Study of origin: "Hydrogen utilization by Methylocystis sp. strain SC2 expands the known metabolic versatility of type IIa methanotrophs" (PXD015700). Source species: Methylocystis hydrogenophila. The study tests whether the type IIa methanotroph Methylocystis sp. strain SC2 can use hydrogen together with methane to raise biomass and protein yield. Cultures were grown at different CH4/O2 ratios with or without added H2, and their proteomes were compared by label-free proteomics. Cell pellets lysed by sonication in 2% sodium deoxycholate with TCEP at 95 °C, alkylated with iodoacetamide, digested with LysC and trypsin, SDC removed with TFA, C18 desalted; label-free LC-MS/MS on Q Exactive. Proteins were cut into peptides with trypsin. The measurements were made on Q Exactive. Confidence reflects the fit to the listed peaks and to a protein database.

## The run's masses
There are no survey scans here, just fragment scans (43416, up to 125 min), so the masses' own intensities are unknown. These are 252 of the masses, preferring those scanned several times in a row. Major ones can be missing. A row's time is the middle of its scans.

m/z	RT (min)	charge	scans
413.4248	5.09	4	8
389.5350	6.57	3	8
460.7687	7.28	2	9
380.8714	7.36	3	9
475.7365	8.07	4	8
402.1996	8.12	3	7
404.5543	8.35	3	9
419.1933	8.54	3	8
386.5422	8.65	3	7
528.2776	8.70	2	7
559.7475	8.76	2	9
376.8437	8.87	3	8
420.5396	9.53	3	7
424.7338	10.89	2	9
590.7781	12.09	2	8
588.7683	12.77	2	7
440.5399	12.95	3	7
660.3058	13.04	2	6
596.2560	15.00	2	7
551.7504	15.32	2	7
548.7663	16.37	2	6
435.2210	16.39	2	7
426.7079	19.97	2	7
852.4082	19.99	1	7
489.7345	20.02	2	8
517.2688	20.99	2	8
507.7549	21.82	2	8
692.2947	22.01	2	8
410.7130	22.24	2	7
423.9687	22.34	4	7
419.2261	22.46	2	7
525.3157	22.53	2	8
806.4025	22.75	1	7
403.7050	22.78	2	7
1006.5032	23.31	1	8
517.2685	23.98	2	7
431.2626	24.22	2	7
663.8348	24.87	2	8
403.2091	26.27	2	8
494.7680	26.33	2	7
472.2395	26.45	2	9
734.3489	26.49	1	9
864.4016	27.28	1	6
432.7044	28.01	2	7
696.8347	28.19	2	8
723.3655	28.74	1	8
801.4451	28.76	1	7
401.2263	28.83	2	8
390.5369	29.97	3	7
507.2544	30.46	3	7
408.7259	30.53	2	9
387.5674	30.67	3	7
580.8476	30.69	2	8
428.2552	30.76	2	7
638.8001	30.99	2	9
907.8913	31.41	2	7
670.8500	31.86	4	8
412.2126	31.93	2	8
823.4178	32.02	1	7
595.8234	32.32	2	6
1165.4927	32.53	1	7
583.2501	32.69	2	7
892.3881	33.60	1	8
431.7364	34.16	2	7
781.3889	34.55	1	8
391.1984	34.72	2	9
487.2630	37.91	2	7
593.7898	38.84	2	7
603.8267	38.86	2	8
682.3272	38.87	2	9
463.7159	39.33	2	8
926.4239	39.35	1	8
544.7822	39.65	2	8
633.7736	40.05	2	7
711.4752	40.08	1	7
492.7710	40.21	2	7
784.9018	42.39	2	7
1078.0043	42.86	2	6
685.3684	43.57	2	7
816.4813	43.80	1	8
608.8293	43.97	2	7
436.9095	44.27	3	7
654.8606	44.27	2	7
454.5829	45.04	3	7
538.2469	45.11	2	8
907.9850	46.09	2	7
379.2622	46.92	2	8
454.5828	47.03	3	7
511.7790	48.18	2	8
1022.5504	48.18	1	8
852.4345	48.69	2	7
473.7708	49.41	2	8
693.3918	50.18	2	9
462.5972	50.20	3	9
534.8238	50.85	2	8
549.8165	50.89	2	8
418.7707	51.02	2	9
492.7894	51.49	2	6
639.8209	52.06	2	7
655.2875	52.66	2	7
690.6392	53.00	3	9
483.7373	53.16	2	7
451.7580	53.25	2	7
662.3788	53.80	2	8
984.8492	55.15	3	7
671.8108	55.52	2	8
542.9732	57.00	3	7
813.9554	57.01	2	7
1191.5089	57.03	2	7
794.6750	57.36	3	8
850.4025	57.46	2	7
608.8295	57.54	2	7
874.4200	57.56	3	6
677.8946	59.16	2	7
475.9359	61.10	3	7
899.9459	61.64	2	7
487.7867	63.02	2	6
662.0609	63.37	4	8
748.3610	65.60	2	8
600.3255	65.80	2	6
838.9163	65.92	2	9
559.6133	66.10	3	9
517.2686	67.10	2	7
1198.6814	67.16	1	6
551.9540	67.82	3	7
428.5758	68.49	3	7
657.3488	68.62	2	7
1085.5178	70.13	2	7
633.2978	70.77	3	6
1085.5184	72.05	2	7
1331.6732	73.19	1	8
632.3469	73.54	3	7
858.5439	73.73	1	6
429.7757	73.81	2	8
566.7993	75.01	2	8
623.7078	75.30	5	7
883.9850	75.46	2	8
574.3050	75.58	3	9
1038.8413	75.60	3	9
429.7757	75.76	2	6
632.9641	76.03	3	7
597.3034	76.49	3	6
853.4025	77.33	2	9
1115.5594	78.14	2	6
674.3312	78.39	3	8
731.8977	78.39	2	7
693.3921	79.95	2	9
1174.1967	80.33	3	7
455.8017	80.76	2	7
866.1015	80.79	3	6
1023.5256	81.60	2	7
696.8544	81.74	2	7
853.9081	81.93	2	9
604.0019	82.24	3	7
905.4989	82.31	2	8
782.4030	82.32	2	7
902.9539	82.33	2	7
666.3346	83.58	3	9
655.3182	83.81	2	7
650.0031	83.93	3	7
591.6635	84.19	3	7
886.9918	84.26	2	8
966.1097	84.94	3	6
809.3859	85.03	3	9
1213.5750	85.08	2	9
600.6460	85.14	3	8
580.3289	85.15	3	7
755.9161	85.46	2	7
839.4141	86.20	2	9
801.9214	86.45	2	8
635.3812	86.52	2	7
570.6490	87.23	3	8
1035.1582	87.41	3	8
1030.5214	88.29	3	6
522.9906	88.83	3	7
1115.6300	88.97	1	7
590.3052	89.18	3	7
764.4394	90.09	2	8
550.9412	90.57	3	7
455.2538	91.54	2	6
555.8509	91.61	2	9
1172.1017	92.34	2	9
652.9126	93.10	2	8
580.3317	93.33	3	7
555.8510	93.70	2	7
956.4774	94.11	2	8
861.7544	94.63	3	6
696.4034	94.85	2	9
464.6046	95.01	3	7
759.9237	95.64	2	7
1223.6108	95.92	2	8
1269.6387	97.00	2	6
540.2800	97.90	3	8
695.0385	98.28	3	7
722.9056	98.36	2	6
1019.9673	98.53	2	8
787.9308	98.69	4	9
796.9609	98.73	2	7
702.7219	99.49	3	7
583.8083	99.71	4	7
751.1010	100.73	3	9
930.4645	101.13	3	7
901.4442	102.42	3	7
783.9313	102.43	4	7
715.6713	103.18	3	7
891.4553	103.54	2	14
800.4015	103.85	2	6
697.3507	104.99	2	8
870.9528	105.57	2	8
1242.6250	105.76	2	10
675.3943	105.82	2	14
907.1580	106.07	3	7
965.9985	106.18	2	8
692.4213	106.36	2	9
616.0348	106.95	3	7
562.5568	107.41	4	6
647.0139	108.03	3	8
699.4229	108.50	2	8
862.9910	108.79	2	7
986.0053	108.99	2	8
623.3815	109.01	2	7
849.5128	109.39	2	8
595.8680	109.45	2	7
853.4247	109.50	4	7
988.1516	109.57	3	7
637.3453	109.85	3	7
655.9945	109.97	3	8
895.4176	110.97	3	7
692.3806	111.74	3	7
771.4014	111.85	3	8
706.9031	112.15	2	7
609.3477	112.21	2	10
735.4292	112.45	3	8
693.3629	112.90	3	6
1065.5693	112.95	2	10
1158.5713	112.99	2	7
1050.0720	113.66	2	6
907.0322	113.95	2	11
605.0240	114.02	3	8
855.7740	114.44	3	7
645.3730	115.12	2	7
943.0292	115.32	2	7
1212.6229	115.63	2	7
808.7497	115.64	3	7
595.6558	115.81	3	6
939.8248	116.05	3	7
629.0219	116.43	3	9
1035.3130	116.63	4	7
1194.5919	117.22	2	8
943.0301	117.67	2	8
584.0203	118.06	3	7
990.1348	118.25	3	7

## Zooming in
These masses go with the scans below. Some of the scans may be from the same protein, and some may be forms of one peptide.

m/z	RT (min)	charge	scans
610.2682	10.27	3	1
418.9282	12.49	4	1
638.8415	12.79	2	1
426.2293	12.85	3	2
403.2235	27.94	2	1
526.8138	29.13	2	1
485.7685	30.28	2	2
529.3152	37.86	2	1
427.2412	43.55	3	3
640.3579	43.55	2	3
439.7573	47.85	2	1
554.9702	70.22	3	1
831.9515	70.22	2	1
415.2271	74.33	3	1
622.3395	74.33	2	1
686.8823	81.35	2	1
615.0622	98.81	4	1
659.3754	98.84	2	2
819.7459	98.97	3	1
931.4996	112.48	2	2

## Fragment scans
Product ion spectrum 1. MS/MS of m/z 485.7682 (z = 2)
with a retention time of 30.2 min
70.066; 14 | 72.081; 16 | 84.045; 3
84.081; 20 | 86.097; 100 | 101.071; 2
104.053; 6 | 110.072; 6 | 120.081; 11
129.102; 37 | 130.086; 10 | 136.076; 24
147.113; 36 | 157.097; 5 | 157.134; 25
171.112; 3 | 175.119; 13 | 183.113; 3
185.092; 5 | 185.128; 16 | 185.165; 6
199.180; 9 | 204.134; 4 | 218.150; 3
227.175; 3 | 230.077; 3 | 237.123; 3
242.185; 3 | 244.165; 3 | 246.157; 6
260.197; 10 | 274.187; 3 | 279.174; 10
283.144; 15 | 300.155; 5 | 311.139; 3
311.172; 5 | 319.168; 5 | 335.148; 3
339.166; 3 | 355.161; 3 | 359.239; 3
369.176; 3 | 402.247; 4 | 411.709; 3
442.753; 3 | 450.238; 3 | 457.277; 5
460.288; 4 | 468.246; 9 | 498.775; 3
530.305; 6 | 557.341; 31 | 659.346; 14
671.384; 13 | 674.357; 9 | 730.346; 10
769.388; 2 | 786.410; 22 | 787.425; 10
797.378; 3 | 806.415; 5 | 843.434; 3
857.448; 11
Suggested sequence: LADNPTLAR, probability 99%
Source protein: Phosphoenolpyruvate carboxylase (ppc, A0ABX6EIP3, Methylocystis rosea)
Marked peaks: 70.066: imm(P) | 86.097: imm(L/I) | 157.134: a2 | 175.119: y1 | 185.128: b2 | 230.077: int DN | 246.157: y2 | 279.174: y5++ | 300.155: b3 | 359.239: y3 | 460.288: y4 | 557.341: y5 | 671.384: y6 | 769.388: y7-NH3 | 786.410: y7 | 857.448: y8
Probable second peptide in the scan: YFEQGVAR [z=2] - 311.139: b2 | 402.247: y4 | 530.305: y5 | 659.346: y6 | 806.415: y7

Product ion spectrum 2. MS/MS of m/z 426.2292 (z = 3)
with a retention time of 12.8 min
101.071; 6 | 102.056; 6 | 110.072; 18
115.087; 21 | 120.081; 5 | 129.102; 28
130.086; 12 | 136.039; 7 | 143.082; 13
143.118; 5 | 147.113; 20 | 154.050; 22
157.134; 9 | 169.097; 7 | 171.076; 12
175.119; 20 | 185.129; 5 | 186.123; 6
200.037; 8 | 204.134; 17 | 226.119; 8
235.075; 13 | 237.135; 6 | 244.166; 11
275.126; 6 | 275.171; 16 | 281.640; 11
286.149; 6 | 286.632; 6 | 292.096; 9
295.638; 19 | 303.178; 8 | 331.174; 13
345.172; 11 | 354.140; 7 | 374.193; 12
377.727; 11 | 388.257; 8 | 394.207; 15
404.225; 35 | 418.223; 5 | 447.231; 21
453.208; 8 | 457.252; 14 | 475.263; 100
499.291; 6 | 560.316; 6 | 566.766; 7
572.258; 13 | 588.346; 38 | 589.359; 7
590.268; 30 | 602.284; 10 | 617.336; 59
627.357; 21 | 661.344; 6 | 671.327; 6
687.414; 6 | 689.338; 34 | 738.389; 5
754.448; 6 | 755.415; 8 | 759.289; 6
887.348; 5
Suggested sequence: VHHSEVIATQR, probability 99%
Source protein: Phosphoenolpyruvate carboxylase (ppc, A0ABX6EIP3, Methylocystis rosea)
Marked peaks: 101.071: imm(Q) | 102.056: imm(E) | 110.072: imm(H) | 157.134: int IA-CO | 175.119: y1 | 185.129: int IA | 237.135: b2 | 275.126: int HH | 286.149: y2-NH3 | 286.632: b5-H2O++ | 295.638: b5++ | 303.178: y2 | 345.172: b6++ | 354.140: int HSE | 374.193: b3 | 404.225: y3 | 453.208: int HSEV | 457.252: y4-H2O | 475.263: y4 | 572.258: b5-H2O | 588.346: y5 | 590.268: b5 | 661.344: a6 | 671.327: b6-H2O | 687.414: y6 | 689.338: b6
Probable second peptide in the scan: SM(+15.99)GLGQSR [z=2] - 235.075: b2 | 292.096: b3 | 447.231: y4 | 560.316: y5 | 617.336: y6

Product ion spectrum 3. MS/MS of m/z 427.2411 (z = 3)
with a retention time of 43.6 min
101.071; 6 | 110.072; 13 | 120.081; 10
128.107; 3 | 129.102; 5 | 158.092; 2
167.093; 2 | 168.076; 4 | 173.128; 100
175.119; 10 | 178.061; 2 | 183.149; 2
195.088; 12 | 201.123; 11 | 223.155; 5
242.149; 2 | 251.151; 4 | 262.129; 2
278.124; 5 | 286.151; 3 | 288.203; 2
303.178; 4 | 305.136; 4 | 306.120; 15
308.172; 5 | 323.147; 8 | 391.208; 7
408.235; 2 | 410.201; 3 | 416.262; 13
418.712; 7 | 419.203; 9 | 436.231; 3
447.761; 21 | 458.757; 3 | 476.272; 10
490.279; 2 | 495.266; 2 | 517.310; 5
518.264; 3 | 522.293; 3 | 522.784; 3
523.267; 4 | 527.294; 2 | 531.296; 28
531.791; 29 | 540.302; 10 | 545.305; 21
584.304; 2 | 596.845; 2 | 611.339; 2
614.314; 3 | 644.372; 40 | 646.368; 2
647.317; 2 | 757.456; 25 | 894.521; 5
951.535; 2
Suggested sequence: SLQGHIVELQR, probability 99%
Source protein: DUF465 domain-containing protein (F7D13_03275, A0ABX6EE65, Methylocystis rosea)
Marked peaks: 101.071: imm(Q) | 110.072: imm(H) | 158.092: y1-NH3 | 167.093: int GH-CO | 173.128: a2 | 175.119: y1 | 195.088: int GH | 201.123: b2 | 223.155: int HI-CO | 242.149: int LQ | 251.151: int HI | 286.151: y2-NH3 | 303.178: y2 | 308.172: int GHI | 323.147: int QGH | 416.262: y3 | 436.231: int LQGH | 447.761: y7++ | 476.272: y8++ | 495.266: a5 | 523.267: b5 | 527.294: y4-H2O | 531.296: y9-H2O++ | 531.791: y9-NH3++ | 540.302: y9++ | 545.305: y4 | 596.845: y10++ | 644.372: y5 | 757.456: y6 | 894.521: y7 | 951.535: y8

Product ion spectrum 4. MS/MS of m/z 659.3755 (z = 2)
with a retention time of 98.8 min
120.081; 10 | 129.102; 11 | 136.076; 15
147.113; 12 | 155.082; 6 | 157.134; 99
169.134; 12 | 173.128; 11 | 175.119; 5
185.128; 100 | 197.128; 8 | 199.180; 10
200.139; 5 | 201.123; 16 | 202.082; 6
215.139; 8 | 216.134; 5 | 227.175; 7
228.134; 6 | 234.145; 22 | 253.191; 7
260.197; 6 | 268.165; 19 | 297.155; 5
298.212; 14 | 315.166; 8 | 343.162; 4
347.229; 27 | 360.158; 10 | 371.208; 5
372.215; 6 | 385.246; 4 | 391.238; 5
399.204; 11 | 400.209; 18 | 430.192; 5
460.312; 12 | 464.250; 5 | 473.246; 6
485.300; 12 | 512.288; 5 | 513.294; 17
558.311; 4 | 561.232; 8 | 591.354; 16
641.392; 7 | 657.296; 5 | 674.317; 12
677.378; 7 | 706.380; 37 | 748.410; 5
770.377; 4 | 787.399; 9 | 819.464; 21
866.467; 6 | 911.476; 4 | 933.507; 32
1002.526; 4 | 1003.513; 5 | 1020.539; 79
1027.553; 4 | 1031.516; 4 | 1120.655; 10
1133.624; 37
Suggested sequence: ALLSNIDMILSK, probability 99%
Source protein: Phosphoenolpyruvate carboxylase (ppc, A0ABX6EIP3, Methylocystis rosea)
Marked peaks: 129.102: y1-H2O | 147.113: y1 | 157.134: a2 | 173.128: int LS-CO | 185.128: b2 | 199.180: int LL-CO | 200.139: int NI-CO | 201.123: int LS | 202.082: int SN | 216.134: y2-H2O | 227.175: int LL | 228.134: int NI | 234.145: y2 | 297.155: int LSN-H2O | 298.212: b3 | 315.166: int LSN | 343.162: int NID | 347.229: y3 | 360.158: int IDM | 385.246: b4 | 430.192: int SNID | 460.312: y4 | 473.246: int IDMI | 558.311: y10-H2O++ | 591.354: y5 | 706.380: y6 | 819.464: y7 | 933.507: y8 | 1002.526: y9-H2O | 1003.513: y9-NH3 | 1020.539: y9 | 1133.624: y10

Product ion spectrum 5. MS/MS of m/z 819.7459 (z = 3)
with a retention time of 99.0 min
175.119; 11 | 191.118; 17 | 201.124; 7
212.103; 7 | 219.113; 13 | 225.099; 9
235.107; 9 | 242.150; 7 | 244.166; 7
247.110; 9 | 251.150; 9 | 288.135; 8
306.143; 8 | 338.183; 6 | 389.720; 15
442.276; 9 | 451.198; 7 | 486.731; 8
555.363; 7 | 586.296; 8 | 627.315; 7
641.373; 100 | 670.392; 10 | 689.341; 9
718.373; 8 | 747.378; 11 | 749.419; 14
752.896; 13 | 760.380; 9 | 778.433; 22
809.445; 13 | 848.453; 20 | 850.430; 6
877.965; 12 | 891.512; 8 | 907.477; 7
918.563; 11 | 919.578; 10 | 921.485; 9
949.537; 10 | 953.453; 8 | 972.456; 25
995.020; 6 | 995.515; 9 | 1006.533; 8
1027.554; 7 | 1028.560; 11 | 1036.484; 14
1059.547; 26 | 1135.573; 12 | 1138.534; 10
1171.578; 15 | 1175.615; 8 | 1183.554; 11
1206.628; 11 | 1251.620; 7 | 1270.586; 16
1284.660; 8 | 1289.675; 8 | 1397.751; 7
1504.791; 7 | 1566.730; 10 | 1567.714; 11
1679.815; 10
Suggested sequence: AFSYFSHLANIAEDLHPLQQR, probability 99%
Source protein: Phosphoenolpyruvate carboxylase (ppc, A0ABX6EIP3, Methylocystis rosea)
Marked peaks: 175.119: y1 | 191.118: a2 | 219.113: b2 | 225.099: int SH | 235.107: int FS | 251.150: int HL | 288.135: b3-H2O | 306.143: b3 | 338.183: int SHL | 389.720: y6++ | 451.198: b4-H2O | 641.373: y5 | 752.896: y13++ | 778.433: y6 | 809.445: y14++ | 877.965: y15++ | 891.512: y7 | 921.485: y16++ | 953.453: b8 | 995.020: y17++ | 995.515: y17++ isotope | 1006.533: y8 | 1135.573: y9 | 1138.534: b10 | 1206.628: y10 | 1251.620: b11 | 1504.791: y13 | 1566.730: b14 | 1679.815: b15
Probable second peptide in the scan: GALQSFGEFWLNDR [z=2] - 242.150: b3 | 1036.484: y8 | 1183.554: y9 | 1270.586: y10

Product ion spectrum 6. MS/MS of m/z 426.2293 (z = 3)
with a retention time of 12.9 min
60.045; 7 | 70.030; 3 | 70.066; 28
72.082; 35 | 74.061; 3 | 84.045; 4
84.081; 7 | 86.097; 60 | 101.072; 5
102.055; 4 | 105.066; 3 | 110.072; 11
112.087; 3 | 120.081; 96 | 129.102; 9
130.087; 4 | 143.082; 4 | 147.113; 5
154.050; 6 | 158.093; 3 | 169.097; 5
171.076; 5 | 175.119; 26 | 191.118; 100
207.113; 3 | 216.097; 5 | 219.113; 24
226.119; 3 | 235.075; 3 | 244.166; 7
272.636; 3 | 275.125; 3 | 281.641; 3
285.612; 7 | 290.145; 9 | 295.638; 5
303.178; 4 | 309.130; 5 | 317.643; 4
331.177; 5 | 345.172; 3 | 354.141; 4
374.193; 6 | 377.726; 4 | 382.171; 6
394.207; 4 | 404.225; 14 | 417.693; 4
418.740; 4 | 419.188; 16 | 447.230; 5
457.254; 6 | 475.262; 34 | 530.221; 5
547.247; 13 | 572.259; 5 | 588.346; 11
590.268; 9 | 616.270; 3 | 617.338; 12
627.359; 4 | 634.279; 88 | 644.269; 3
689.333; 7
The same precursor as scan 2 and at about the same time. Shared peaks include that scan's b5++, b6, b6++, y1, y2, y3, y4 and y5.
Suggested sequence: VHHSEVIATQR, probability 99%
Source protein: Phosphoenolpyruvate carboxylase (ppc, A0ABX6EIP3, Methylocystis rosea)
Marked peaks: 60.045: imm(S) | 72.082: imm(V) | 74.061: imm(T) | 84.045: imm(E-H2O) | 86.097: imm(L/I) | 101.072: imm(Q) | 102.055: imm(E) | 110.072: imm(H) | 112.087: imm(R-NH3) | 158.093: y1-NH3 | 175.119: y1 | 295.638: b5++ | 303.178: y2 | 345.172: b6++ | 354.141: int HSE | 374.193: b3 | 404.225: y3 | 457.254: y4-H2O | 475.262: y4 | 572.259: b5-H2O | 588.346: y5 | 590.268: b5 | 689.333: b6

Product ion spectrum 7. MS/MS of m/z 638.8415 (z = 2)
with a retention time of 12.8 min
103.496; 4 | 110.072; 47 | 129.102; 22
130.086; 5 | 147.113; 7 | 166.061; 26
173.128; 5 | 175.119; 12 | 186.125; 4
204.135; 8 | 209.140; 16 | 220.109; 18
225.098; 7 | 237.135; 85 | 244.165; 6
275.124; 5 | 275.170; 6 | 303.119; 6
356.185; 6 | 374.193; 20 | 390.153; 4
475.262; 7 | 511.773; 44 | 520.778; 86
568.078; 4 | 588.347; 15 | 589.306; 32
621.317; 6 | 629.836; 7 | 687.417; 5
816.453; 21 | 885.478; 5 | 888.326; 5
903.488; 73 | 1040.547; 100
The same neutral mass as scan 6, in a different charge state and at about the same time. Shared peaks include scan 6's b3, y1, y4 and y5.
Suggested sequence: VHHSEVIATQR, probability 99%
Source protein: Phosphoenolpyruvate carboxylase (ppc, A0ABX6EIP3, Methylocystis rosea)
Marked peaks: 110.072: imm(H) | 175.119: y1 | 209.140: a2 | 225.098: int HS | 237.135: b2 | 275.124: int HH | 356.185: b3-H2O | 374.193: b3 | 475.262: y4 | 511.773: y9-H2O++ | 520.778: y9++ | 588.347: y5 | 589.306: y10++ | 629.836: parent-H2O++ | 687.417: y6 | 816.453: y7 | 885.478: y8-H2O | 903.488: y8 | 1040.547: y9

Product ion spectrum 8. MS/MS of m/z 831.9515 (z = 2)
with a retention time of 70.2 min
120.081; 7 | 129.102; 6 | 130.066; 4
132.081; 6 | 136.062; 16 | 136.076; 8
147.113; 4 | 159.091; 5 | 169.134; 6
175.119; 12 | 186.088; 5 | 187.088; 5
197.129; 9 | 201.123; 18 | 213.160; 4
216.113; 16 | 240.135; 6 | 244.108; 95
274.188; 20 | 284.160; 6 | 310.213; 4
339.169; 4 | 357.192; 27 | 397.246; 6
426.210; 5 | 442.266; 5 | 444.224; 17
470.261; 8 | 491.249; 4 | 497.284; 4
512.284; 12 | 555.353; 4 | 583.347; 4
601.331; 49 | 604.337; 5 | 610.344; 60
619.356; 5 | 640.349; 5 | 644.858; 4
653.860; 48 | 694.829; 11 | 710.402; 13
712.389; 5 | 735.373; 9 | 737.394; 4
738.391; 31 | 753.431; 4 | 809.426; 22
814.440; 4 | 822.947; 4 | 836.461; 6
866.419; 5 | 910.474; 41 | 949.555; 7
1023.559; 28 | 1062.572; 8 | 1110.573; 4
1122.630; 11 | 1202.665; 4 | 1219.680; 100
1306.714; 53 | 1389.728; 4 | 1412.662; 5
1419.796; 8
Suggested sequence: GWISPVLTAHPTEVR, probability 99%
Source protein: Phosphoenolpyruvate carboxylase (ppc, A0ABX6EIP3, Methylocystis rosea)
Marked peaks: 159.091: imm(W) | 169.134: int PV-CO | 175.119: y1 | 197.129: int PV | 201.123: int IS | 213.160: int VL | 216.113: a2 | 244.108: b2 | 274.188: y2 | 284.160: int SPV | 310.213: int PVL | 357.192: b3 | 397.246: int ISPV | 426.210: b4-H2O | 444.224: b4 | 512.284: y9++ | 601.331: y5 | 610.344: y11++ | 619.356: int PVLTAH | 640.349: b6 | 644.858: y12-H2O++ | 653.860: y12++ | 710.402: y13++ | 738.391: y6 | 753.431: b7 | 809.426: y7 | 822.947: parent-H2O++ | 836.461: b8-H2O | 910.474: y8 | 1023.559: y9 | 1062.572: b10 | 1122.630: y10 | 1202.665: y11-NH3 | 1219.680: y11 | 1306.714: y12 | 1389.728: b13 | 1419.796: y13

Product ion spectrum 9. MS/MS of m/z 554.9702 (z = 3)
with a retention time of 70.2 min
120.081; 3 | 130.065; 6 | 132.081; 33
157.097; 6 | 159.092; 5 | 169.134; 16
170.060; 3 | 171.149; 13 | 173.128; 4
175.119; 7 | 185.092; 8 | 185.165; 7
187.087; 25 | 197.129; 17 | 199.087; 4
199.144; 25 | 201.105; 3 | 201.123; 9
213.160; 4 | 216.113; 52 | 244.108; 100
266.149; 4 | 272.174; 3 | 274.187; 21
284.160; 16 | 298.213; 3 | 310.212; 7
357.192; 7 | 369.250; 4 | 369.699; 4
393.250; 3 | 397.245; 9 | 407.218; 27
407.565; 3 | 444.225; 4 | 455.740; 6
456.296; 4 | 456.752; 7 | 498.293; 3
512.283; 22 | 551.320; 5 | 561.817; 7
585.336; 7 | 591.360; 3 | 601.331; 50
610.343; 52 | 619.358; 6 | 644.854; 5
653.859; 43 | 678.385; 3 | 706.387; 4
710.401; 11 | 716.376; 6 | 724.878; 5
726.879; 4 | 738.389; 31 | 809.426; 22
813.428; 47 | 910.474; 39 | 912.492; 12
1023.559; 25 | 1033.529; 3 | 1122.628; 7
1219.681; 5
Same neutral mass as scan 8, at another charge and at about the same time. The peaks in common include scan 8's y8, y9, y9++, y10, y11, y11++, y12++ and y13++.
Suggested sequence: GWISPVLTAHPTEVR, probability 99%
Source protein: Phosphoenolpyruvate carboxylase (ppc, A0ABX6EIP3, Methylocystis rosea)
Marked peaks: 157.097: int SP-CO | 159.092: imm(W) | 169.134: int PV-CO | 173.128: int IS-CO | 175.119: y1 | 185.092: int SP | 185.165: int VL-CO | 197.129: int PV | 201.123: int IS | 213.160: int VL | 216.113: a2 | 244.108: b2 | 266.149: int SPV-H2O | 274.187: y2 | 284.160: int SPV | 310.212: int PVL | 357.192: b3 | 369.699: y6++ | 397.245: int ISPV | 444.225: b4 | 455.740: y8++ | 512.283: y9++ | 561.817: y10++ | 601.331: y5 | 610.343: y11++ | 619.358: int PVLTAH | 644.854: y12-H2O++ | 653.859: y12++ | 710.401: y13++ | 738.389: y6 | 809.426: y7 | 910.474: y8 | 1023.559: y9 | 1122.628: y10 | 1219.681: y11
Probable second peptide in the scan: VVVPMEALPR [z=2] - 199.144: b2 | 272.174: y2 | 298.213: b3 | 456.296: y4 | 585.336: y5 | 716.376: y6 | 813.428: y7 | 912.492: y8

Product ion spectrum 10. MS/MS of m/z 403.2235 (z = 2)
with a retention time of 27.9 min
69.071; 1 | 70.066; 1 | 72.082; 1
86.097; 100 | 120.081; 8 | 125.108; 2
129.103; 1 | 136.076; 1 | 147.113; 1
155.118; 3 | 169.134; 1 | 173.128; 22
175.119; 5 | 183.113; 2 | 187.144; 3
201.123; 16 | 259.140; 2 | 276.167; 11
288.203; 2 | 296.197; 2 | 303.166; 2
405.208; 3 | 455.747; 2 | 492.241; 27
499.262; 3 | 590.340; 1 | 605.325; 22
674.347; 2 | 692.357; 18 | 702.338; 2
Suggested sequence: LSISETR, probability 99%
Source protein: DUF465 domain-containing protein (F7D13_03275, A0ABX6EE65, Methylocystis rosea)
Marked peaks: 86.097: imm(L/I) | 173.128: a2 | 175.119: y1 | 183.113: b2-H2O | 201.123: b2 | 259.140: y2-NH3 | 276.167: y2 | 296.197: b3-H2O | 303.166: y5++ | 405.208: y3 | 492.241: y4 | 605.325: y5 | 674.347: y6-H2O | 692.357: y6

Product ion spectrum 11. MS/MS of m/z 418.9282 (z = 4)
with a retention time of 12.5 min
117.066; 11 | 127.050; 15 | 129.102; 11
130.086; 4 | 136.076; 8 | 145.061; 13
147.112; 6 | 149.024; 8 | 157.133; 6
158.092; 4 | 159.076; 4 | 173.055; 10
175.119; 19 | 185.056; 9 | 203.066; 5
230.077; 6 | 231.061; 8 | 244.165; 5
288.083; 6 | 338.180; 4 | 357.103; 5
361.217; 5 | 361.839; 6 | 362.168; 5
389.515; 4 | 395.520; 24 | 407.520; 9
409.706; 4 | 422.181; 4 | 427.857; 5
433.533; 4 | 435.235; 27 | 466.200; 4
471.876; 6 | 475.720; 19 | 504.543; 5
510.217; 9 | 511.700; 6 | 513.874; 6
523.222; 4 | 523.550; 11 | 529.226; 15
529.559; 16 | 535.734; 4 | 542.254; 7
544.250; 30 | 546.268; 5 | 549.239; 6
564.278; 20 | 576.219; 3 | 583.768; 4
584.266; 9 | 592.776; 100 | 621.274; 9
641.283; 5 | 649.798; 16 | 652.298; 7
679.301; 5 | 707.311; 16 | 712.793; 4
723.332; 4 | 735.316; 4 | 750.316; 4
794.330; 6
Suggested sequence: SGDDNPHRDDEPYR, probability 99%
Source protein: Phosphoenolpyruvate carboxylase (ppc, A0ABX6EIP3, Methylocystis rosea)
Marked peaks: 117.066: a2 | 127.050: b2-H2O | 136.076: imm(Y) | 145.061: b2 | 158.092: y1-NH3 | 173.055: int GD | 175.119: y1 | 203.066: int DD-CO | 230.077: int DN | 231.061: int DD | 288.083: int GDD | 338.180: y2 | 357.103: b4-H2O | 395.520: y9+++ | 433.533: y10+++ | 435.235: y3 | 471.876: y11+++ | 475.720: y7++ | 510.217: y12+++ | 529.226: y13+++ | 529.559: y13+++ isotope | 535.734: y8-NH3++ | 544.250: y8++ | 546.268: y4-H2O | 564.278: y4 | 583.768: y9-H2O++ | 584.266: y9-NH3++ | 592.776: y9++ | 621.274: int PHRDD | 641.283: y10-NH3++ | 649.798: y10++ | 679.301: y5 | 707.311: y11++ | 750.316: int PHRDDE | 794.330: y6

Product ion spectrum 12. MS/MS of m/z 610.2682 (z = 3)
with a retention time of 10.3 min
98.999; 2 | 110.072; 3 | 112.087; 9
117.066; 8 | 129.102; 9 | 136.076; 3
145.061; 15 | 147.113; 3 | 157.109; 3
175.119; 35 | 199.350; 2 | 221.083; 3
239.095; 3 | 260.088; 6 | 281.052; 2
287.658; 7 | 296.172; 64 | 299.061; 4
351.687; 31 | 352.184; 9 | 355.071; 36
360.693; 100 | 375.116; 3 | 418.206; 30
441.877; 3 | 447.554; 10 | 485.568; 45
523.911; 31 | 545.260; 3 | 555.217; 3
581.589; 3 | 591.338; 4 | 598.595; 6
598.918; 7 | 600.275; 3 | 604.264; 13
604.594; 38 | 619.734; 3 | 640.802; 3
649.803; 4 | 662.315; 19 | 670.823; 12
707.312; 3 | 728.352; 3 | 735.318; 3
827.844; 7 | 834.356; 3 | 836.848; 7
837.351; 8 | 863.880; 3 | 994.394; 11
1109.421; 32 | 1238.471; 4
Relative to scan 11, the neutral mass is about 156.10 Da heavier. Recurring here: scan 11's b2 and y1. Moved by the same mass, divided by the ion's charge: that scan's y3 to 591.338 (y4 here), y9++ to 670.823 (y10++ here), y11+++ to 523.911 (y12+++ here).
Suggested sequence: SGDDNPHRDDEPYRR, probability 99%
Source protein: Phosphoenolpyruvate carboxylase (ppc, A0ABX6EIP3, Methylocystis rosea)
Marked peaks: 110.072: imm(H) | 112.087: imm(R-NH3) | 117.066: a2 | 136.076: imm(Y) | 145.061: b2 | 157.109: y1-H2O | 175.119: y1 | 260.088: b3 | 287.658: y4-NH3++ | 296.172: y4++ | 351.687: y5-H2O++ | 352.184: y5-NH3++ | 360.693: y5++ | 375.116: b4 | 418.206: y6++ | 523.911: y12+++ | 545.260: y8-NH3++ | 555.217: b10++ | 591.338: y4 | 604.264: parent-H2O+++ | 604.594: parent-NH3+++ | 619.734: b11++ | 662.315: y10-NH3++ | 670.823: y10++ | 827.844: b14++ | 834.356: y13-NH3++ | 994.394: b9 | 1109.421: b10 | 1238.471: b11

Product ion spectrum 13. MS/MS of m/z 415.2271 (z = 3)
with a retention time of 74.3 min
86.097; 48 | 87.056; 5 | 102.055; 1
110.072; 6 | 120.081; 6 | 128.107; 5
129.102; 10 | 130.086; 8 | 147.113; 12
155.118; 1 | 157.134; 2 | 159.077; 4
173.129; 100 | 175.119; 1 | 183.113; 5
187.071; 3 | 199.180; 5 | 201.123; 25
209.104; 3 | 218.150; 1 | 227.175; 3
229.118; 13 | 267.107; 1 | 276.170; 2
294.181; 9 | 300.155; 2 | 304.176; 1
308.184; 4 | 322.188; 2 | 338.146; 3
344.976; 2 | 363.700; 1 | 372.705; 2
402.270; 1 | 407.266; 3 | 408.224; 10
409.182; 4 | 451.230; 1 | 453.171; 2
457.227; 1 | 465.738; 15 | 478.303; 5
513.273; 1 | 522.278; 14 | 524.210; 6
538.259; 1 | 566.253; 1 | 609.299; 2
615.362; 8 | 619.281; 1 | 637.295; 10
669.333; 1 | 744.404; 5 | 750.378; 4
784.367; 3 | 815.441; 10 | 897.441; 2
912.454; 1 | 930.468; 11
Suggested sequence: SLLDAEHAIFK, probability 99%
Source protein: Phosphoenolpyruvate carboxylase (ppc, A0ABX6EIP3, Methylocystis rosea)
Marked peaks: 86.097: imm(L/I) | 102.055: imm(E) | 110.072: imm(H) | 120.081: imm(F) | 129.102: y1-H2O | 130.086: y1-NH3 | 147.113: y1 | 159.077: int DA-CO | 173.129: a2 | 183.113: b2-H2O | 187.071: int DA | 199.180: int LL-CO | 201.123: b2 | 209.104: int HA | 227.175: int LL | 229.118: int LD | 267.107: int EH | 276.170: y2-H2O | 294.181: y2 | 300.155: int LDA | 308.184: y5++ | 322.188: int HAI | 338.146: int AEH | 363.700: y6-H2O++ | 372.705: y6++ | 407.266: y3 | 408.224: y7++ | 409.182: int AEHA | 451.230: int EHAI | 453.171: int DAEH | 457.227: y8-NH3++ | 465.738: y8++ | 478.303: y4 | 513.273: y9-H2O++ | 522.278: y9++ | 615.362: y5 | 744.404: y6 | 815.441: y7 | 912.454: y8-H2O | 930.468: y8

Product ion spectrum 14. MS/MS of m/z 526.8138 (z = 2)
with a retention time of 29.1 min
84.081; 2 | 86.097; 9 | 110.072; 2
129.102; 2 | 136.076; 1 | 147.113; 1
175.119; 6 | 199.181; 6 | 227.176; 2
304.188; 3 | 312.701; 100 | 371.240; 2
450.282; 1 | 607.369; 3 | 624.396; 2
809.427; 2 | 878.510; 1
Suggested sequence: LLSDPRPVR, probability 98%
Source protein: a variant or close relative of Phosphoenolpyruvate carboxylase (ppc, A0ABX6EIP3, Methylocystis rosea)
Marked peaks: 86.097: imm(L/I) | 175.119: y1 | 199.181: a2 | 227.176: b2 | 304.188: y5-NH3++ | 312.701: y5++ | 371.240: y3 | 450.282: int PRPV | 607.369: y5-NH3 | 624.396: y5 | 809.427: y7-NH3 | 878.510: b8

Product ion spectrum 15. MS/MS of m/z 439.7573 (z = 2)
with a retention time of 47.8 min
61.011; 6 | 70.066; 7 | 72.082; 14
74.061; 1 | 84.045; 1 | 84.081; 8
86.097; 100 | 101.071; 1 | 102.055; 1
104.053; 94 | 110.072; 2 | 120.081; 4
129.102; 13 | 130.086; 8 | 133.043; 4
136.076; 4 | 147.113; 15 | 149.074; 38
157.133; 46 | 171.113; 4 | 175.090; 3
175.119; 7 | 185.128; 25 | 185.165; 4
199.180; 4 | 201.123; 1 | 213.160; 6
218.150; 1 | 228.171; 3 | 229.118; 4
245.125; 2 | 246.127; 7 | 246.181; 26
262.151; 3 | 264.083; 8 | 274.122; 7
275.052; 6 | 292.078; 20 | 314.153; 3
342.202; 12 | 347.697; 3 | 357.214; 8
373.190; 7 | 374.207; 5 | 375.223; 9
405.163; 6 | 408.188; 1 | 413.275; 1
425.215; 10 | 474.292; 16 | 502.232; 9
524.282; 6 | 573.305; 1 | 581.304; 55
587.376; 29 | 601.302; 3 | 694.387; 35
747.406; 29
Suggested sequence: ALIGVYSR, probability 99%
Source protein: Phosphoenolpyruvate carboxylase (ppc, A0ABX6EIP3, Methylocystis rosea)
Marked peaks: 72.082: imm(V) | 86.097: imm(L/I) | 136.076: imm(Y) | 157.133: a2 | 171.113: int IG | 175.119: y1 | 185.128: b2 | 245.125: y2-NH3 | 262.151: y2 | 347.697: y6++ | 408.188: y3-NH3 | 425.215: y3 | 524.282: y4 | 581.304: y5 | 694.387: y6
Probable second peptide in the scan: MC(+57.02)LVEVK [z=2] - 147.113: y1 | 246.181: y2 | 292.078: b2 | 375.223: y3 | 405.163: b3 | 474.292: y4 | 587.376: y5 | 747.406: y6

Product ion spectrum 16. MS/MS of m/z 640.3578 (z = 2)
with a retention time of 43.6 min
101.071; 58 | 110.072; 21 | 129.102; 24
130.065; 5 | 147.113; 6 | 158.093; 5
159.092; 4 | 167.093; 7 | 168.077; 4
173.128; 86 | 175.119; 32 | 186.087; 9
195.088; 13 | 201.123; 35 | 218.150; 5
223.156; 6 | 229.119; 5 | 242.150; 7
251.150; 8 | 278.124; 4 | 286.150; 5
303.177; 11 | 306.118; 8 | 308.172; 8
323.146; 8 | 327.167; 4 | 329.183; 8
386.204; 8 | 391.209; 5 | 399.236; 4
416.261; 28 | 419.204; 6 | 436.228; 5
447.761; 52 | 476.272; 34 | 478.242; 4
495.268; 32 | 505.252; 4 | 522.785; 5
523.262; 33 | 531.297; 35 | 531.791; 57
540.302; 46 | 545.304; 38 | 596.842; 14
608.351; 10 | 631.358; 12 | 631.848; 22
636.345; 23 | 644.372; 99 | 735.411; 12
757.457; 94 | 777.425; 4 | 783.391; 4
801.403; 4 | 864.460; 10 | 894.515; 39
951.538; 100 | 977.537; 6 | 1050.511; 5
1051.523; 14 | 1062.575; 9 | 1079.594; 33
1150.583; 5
Same neutral mass as scan 3, at another charge and at about the same time. Recurring here: that scan's y5, y6, y7, y7++, y8, y8++, y9++ and y10++.
Suggested sequence: SLQGHIVELQR, probability 99%
Source protein: DUF465 domain-containing protein (F7D13_03275, A0ABX6EE65, Methylocystis rosea)
Marked peaks: 101.071: imm(Q) | 110.072: imm(H) | 158.093: y1-NH3 | 167.093: int GH-CO | 173.128: a2 | 175.119: y1 | 186.087: int QG | 195.088: int GH | 201.123: b2 | 223.156: int HI-CO | 229.119: int VE | 242.150: int LQ | 251.150: int HI | 286.150: y2-NH3 | 303.177: y2 | 308.172: int GHI | 323.146: int QGH | 329.183: b3 | 386.204: b4 | 399.236: y3-NH3 | 416.261: y3 | 436.228: int LQGH | 447.761: y7++ | 476.272: y8++ | 495.268: a5 | 505.252: b5-H2O | 523.262: b5 | 531.297: y9-H2O++ | 531.791: y9-NH3++ | 540.302: y9++ | 545.304: y4 | 596.842: y10++ | 608.351: a6 | 631.358: parent-H2O++ | 631.848: parent-NH3++ | 636.345: b6 | 644.372: y5 | 735.411: b7 | 757.457: y6 | 864.460: b8 | 894.515: y7 | 951.538: y8 | 977.537: b9 | 1062.575: y9-NH3 | 1079.594: y9

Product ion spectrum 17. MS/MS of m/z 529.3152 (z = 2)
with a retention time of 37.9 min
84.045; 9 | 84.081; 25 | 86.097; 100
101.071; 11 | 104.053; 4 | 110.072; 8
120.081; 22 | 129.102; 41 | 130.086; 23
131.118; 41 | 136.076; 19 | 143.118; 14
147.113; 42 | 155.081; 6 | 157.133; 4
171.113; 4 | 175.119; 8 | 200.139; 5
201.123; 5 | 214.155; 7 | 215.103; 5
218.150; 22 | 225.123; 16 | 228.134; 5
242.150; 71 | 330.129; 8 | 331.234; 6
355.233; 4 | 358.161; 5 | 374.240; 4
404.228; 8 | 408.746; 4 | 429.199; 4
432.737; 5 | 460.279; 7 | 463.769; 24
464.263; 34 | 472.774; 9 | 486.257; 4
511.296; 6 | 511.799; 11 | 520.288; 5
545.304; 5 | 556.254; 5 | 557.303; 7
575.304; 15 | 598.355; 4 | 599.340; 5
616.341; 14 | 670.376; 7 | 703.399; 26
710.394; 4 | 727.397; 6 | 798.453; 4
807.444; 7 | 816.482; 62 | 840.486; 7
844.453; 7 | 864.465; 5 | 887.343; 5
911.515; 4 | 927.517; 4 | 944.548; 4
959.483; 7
Suggested sequence: LQIKDELAK, probability 99%
Source protein: DUF465 domain-containing protein (F7D13_03275, A0ABX6EE65, Methylocystis rosea)
Marked peaks: 84.045: imm(E-H2O) | 84.081: imm(K-NH3) | 86.097: imm(L/I) | 101.071: imm(Q) | 129.102: y1-H2O | 130.086: y1-NH3 | 147.113: y1 | 200.139: y2-H2O | 201.123: y2-NH3 | 214.155: a2 | 218.150: y2 | 225.123: b2-NH3 | 242.150: b2 | 331.234: y3 | 355.233: b3 | 358.161: int DEL | 408.746: y7++ | 429.199: int DELA | 460.279: y4 | 463.769: y8-H2O++ | 464.263: y8-NH3++ | 472.774: y8++ | 486.257: int IKDE | 575.304: y5 | 598.355: b5 | 703.399: y6 | 727.397: b6 | 816.482: y7 | 840.486: b7 | 911.515: b8 | 927.517: y8-NH3 | 944.548: y8
Probable second peptide in the scan: QAVQM(+15.99)FGPAQHGVAK [z=3] - 374.240: y4 | 511.296: y5 | 710.394: y7 | 807.444: y8 | 864.465: y9

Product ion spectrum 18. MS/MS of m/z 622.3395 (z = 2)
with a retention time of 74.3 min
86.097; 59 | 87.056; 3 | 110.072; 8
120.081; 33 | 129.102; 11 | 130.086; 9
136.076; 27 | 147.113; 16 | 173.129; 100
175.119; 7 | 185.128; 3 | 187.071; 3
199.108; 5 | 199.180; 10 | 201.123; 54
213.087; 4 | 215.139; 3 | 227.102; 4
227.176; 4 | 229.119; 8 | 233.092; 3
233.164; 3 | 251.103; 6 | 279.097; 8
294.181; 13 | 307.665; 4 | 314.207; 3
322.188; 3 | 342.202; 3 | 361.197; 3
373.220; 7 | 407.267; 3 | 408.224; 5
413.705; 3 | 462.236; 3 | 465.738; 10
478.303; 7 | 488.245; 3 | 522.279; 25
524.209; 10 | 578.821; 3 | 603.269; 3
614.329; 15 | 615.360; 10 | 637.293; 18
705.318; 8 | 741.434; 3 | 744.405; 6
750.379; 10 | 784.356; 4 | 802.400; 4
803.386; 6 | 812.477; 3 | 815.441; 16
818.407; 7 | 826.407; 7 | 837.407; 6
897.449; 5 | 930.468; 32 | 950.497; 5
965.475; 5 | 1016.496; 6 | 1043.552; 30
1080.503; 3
Same neutral mass as scan 13, at another charge and at about the same time. The peaks in common include scan 13's y4, y5, y6, y7, y7++, y8, y8++ and y9++.
Suggested sequence: SLLDAEHAIFK, probability 99%
Source protein: Phosphoenolpyruvate carboxylase (ppc, A0ABX6EIP3, Methylocystis rosea)
Marked peaks: 86.097: imm(L/I) | 110.072: imm(H) | 120.081: imm(F) | 129.102: y1-H2O | 130.086: y1-NH3 | 147.113: y1 | 173.129: a2 | 185.128: int AI | 187.071: int DA | 199.180: int LL-CO | 201.123: b2 | 227.176: int LL | 229.119: int LD | 294.181: y2 | 314.207: b3 | 322.188: int HAI | 342.202: int LLD | 407.267: y3 | 408.224: y7++ | 465.738: y8++ | 478.303: y4 | 522.279: y9++ | 578.821: y10++ | 615.360: y5 | 744.405: y6 | 815.441: y7 | 837.407: b8 | 930.468: y8 | 950.497: b9 | 1043.552: y9
Probable second peptide in the scan: YDFINEWEK [z=2] - 279.097: b2 | 462.236: y3 | 705.318: y5 | 818.407: y6 | 965.475: y7 | 1080.503: y8

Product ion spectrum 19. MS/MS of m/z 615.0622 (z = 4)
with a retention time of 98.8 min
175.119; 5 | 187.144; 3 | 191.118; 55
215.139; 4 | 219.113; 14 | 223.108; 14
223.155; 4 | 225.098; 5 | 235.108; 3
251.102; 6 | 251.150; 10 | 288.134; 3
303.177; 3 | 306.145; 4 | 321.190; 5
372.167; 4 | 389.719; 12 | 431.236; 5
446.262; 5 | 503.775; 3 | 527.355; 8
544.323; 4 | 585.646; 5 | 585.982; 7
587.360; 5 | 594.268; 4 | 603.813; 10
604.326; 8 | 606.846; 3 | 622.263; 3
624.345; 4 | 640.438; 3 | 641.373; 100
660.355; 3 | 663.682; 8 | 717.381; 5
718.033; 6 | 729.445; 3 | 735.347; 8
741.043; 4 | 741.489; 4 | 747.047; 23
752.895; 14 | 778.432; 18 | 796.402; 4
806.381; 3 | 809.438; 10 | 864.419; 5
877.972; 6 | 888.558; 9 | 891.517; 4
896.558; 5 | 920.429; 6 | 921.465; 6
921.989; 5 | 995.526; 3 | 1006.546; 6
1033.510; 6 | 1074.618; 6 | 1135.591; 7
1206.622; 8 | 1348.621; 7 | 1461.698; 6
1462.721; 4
The same neutral mass as scan 5, in a different charge state and at about the same time. The peaks in common include scan 5's y6++, y7, y8, y9, y10, y13++, y14++ and y15++.
Suggested sequence: AFSYFSHLANIAEDLHPLQQR, probability 99%
Source protein: Phosphoenolpyruvate carboxylase (ppc, A0ABX6EIP3, Methylocystis rosea)
Marked peaks: 175.119: y1 | 191.118: a2 | 219.113: b2 | 223.108: int SY-CO | 223.155: int HL-CO | 225.098: int SH | 235.108: int FS | 251.102: int SY | 251.150: int HL | 288.134: b3-H2O | 303.177: y2 | 306.145: b3 | 321.190: y5++ | 372.167: int FSH | 389.719: y6++ | 431.236: y3 | 446.262: y7++ | 503.775: y8++ | 544.323: y4 | 585.646: y15+++ | 585.982: y15+++ isotope | 603.813: y10++ | 624.345: y5-NH3 | 641.373: y5 | 660.355: y11++ | 663.682: y17+++ | 717.381: y12++ | 718.033: y18+++ | 747.047: y19+++ | 752.895: y13++ | 778.432: y6 | 809.438: y14++ | 877.972: y15++ | 891.517: y7 | 1006.546: y8 | 1135.591: y9 | 1206.622: y10
Probable second peptide in the scan: GVGEFTLPGLLK [z=2] - 527.355: y5 | 640.438: y6 | 741.489: y7 | 888.558: y8 | 1074.618: y10

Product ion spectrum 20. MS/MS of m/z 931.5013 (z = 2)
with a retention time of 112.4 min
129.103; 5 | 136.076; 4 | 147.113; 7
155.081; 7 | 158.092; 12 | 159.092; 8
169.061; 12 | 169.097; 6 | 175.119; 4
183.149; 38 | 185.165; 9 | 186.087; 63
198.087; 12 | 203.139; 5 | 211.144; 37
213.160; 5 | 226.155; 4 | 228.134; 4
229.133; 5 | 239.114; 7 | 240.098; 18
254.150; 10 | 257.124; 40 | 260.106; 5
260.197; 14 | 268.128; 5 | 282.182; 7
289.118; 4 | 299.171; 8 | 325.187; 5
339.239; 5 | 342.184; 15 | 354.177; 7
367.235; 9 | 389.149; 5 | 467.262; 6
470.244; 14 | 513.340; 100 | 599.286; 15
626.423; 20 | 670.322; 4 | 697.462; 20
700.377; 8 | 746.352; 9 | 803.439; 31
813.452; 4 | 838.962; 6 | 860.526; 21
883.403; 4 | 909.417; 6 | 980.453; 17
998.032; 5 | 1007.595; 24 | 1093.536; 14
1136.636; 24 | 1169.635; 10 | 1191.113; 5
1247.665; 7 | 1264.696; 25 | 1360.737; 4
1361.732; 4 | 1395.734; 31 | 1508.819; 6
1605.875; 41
Suggested sequence: NAAPIMQDFYALPGILK, probability 90%
Source protein: Phosphoenolpyruvate carboxylase (ppc, A0ABX6EIP3, Methylocystis rosea)
Marked peaks: 129.103: y1-H2O | 136.076: imm(Y) | 147.113: y1 | 155.081: int PG | 158.092: a2 | 169.061: b2-NH3 | 169.097: int AP | 183.149: int PI-CO | 186.087: b2 | 211.144: int PI | 229.133: a3 | 239.114: b3-H2O | 240.098: b3-NH3 | 257.124: b3 | 260.106: int MQ | 260.197: y2 | 282.182: int API | 342.184: int PIM | 354.177: b4 | 467.262: b5 | 470.244: int PIMQ | 803.439: y14++ | 838.962: y15++ | 1136.636: y10 | 1247.665: y11-NH3 | 1264.696: y11 | 1395.734: y12 | 1508.819: y13 | 1605.875: y14

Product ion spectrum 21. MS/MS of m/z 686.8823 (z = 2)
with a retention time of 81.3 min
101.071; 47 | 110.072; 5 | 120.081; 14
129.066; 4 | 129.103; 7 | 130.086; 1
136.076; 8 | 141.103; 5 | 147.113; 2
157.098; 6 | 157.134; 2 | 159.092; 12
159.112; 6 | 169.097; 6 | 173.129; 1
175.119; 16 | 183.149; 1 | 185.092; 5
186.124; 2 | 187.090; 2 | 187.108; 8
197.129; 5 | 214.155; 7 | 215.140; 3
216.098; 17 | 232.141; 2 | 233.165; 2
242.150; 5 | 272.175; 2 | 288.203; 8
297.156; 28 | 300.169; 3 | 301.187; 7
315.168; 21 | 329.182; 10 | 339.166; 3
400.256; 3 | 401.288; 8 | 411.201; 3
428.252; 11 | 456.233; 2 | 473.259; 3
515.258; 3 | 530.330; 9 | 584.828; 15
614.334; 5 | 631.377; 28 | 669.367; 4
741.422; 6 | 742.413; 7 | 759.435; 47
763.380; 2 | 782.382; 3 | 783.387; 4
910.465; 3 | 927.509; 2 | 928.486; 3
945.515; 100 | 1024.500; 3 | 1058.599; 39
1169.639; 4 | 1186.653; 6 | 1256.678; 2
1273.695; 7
Suggested sequence: VSQLWQTELLR, probability 99%
Source protein: Phosphoenolpyruvate carboxylase (ppc, A0ABX6EIP3, Methylocystis rosea)
Marked peaks: 101.071: imm(Q) | 159.092: imm(W) | 159.112: a2 | 169.097: b2-H2O | 175.119: y1 | 187.108: b2 | 214.155: int QL-CO | 216.098: int SQ | 242.150: int QL | 272.175: int LW-CO | 288.203: y2 | 297.156: b3-H2O | 300.169: int LW | 315.168: b3 | 329.182: int SQL | 400.256: a4 | 401.288: y3 | 428.252: b4 | 473.259: y7++ | 515.258: int SQLW | 530.330: y4 | 584.828: y9-H2O++ | 614.334: b5 | 631.377: y5 | 741.422: y6-H2O | 742.413: y6-NH3 | 759.435: y6 | 927.509: y7-H2O | 928.486: y7-NH3 | 945.515: y7 | 1058.599: y8 | 1169.639: y9-NH3 | 1186.653: y9 | 1273.695: y10

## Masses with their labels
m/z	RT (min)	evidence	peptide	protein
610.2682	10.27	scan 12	SGDDNPHRDDEPYRR	ppc
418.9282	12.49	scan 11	SGDDNPHRDDEPYR	ppc
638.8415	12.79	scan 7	VHHSEVIATQR	ppc
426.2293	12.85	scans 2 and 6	VHHSEVIATQR	ppc
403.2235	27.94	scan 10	LSISETR	DUF465 domain-containing protein (A0ABX6EE65)
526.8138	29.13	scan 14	LLSDPRPVR	a variant or close relative of ppc
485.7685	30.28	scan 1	LADNPTLAR	ppc
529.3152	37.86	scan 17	LQIKDELAK	DUF465 domain-containing protein (A0ABX6EE65)
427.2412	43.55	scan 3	SLQGHIVELQR	DUF465 domain-containing protein (A0ABX6EE65)
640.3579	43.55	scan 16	SLQGHIVELQR	DUF465 domain-containing protein (A0ABX6EE65)
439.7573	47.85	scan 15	ALIGVYSR	ppc
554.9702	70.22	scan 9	GWISPVLTAHPTEVR	ppc
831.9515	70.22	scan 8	GWISPVLTAHPTEVR	ppc
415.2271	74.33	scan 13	SLLDAEHAIFK	ppc
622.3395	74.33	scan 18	SLLDAEHAIFK	ppc
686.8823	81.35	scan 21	VSQLWQTELLR	ppc
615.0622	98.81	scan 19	AFSYFSHLANIAEDLHPLQQR	ppc
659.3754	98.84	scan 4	ALLSNIDMILSK	ppc
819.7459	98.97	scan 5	AFSYFSHLANIAEDLHPLQQR	ppc
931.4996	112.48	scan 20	NAAPIMQDFYALPGILK	ppc

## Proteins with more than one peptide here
- Scans 1, 2, 4, 5, 6, 7, 8, 9, 11, 12, 13, 14, 15, 18, 19, 20 and 21: 12 peptides of Phosphoenolpyruvate carboxylase (ppc, A0ABX6EIP3, Methylocystis rosea) or of its close relatives.
- Scans 3, 10, 16 and 17: 3 peptides of DUF465 domain-containing protein (F7D13_03275, A0ABX6EE65, Methylocystis rosea). These scans cover residues 2-12 and 43-58 of its 59 residues.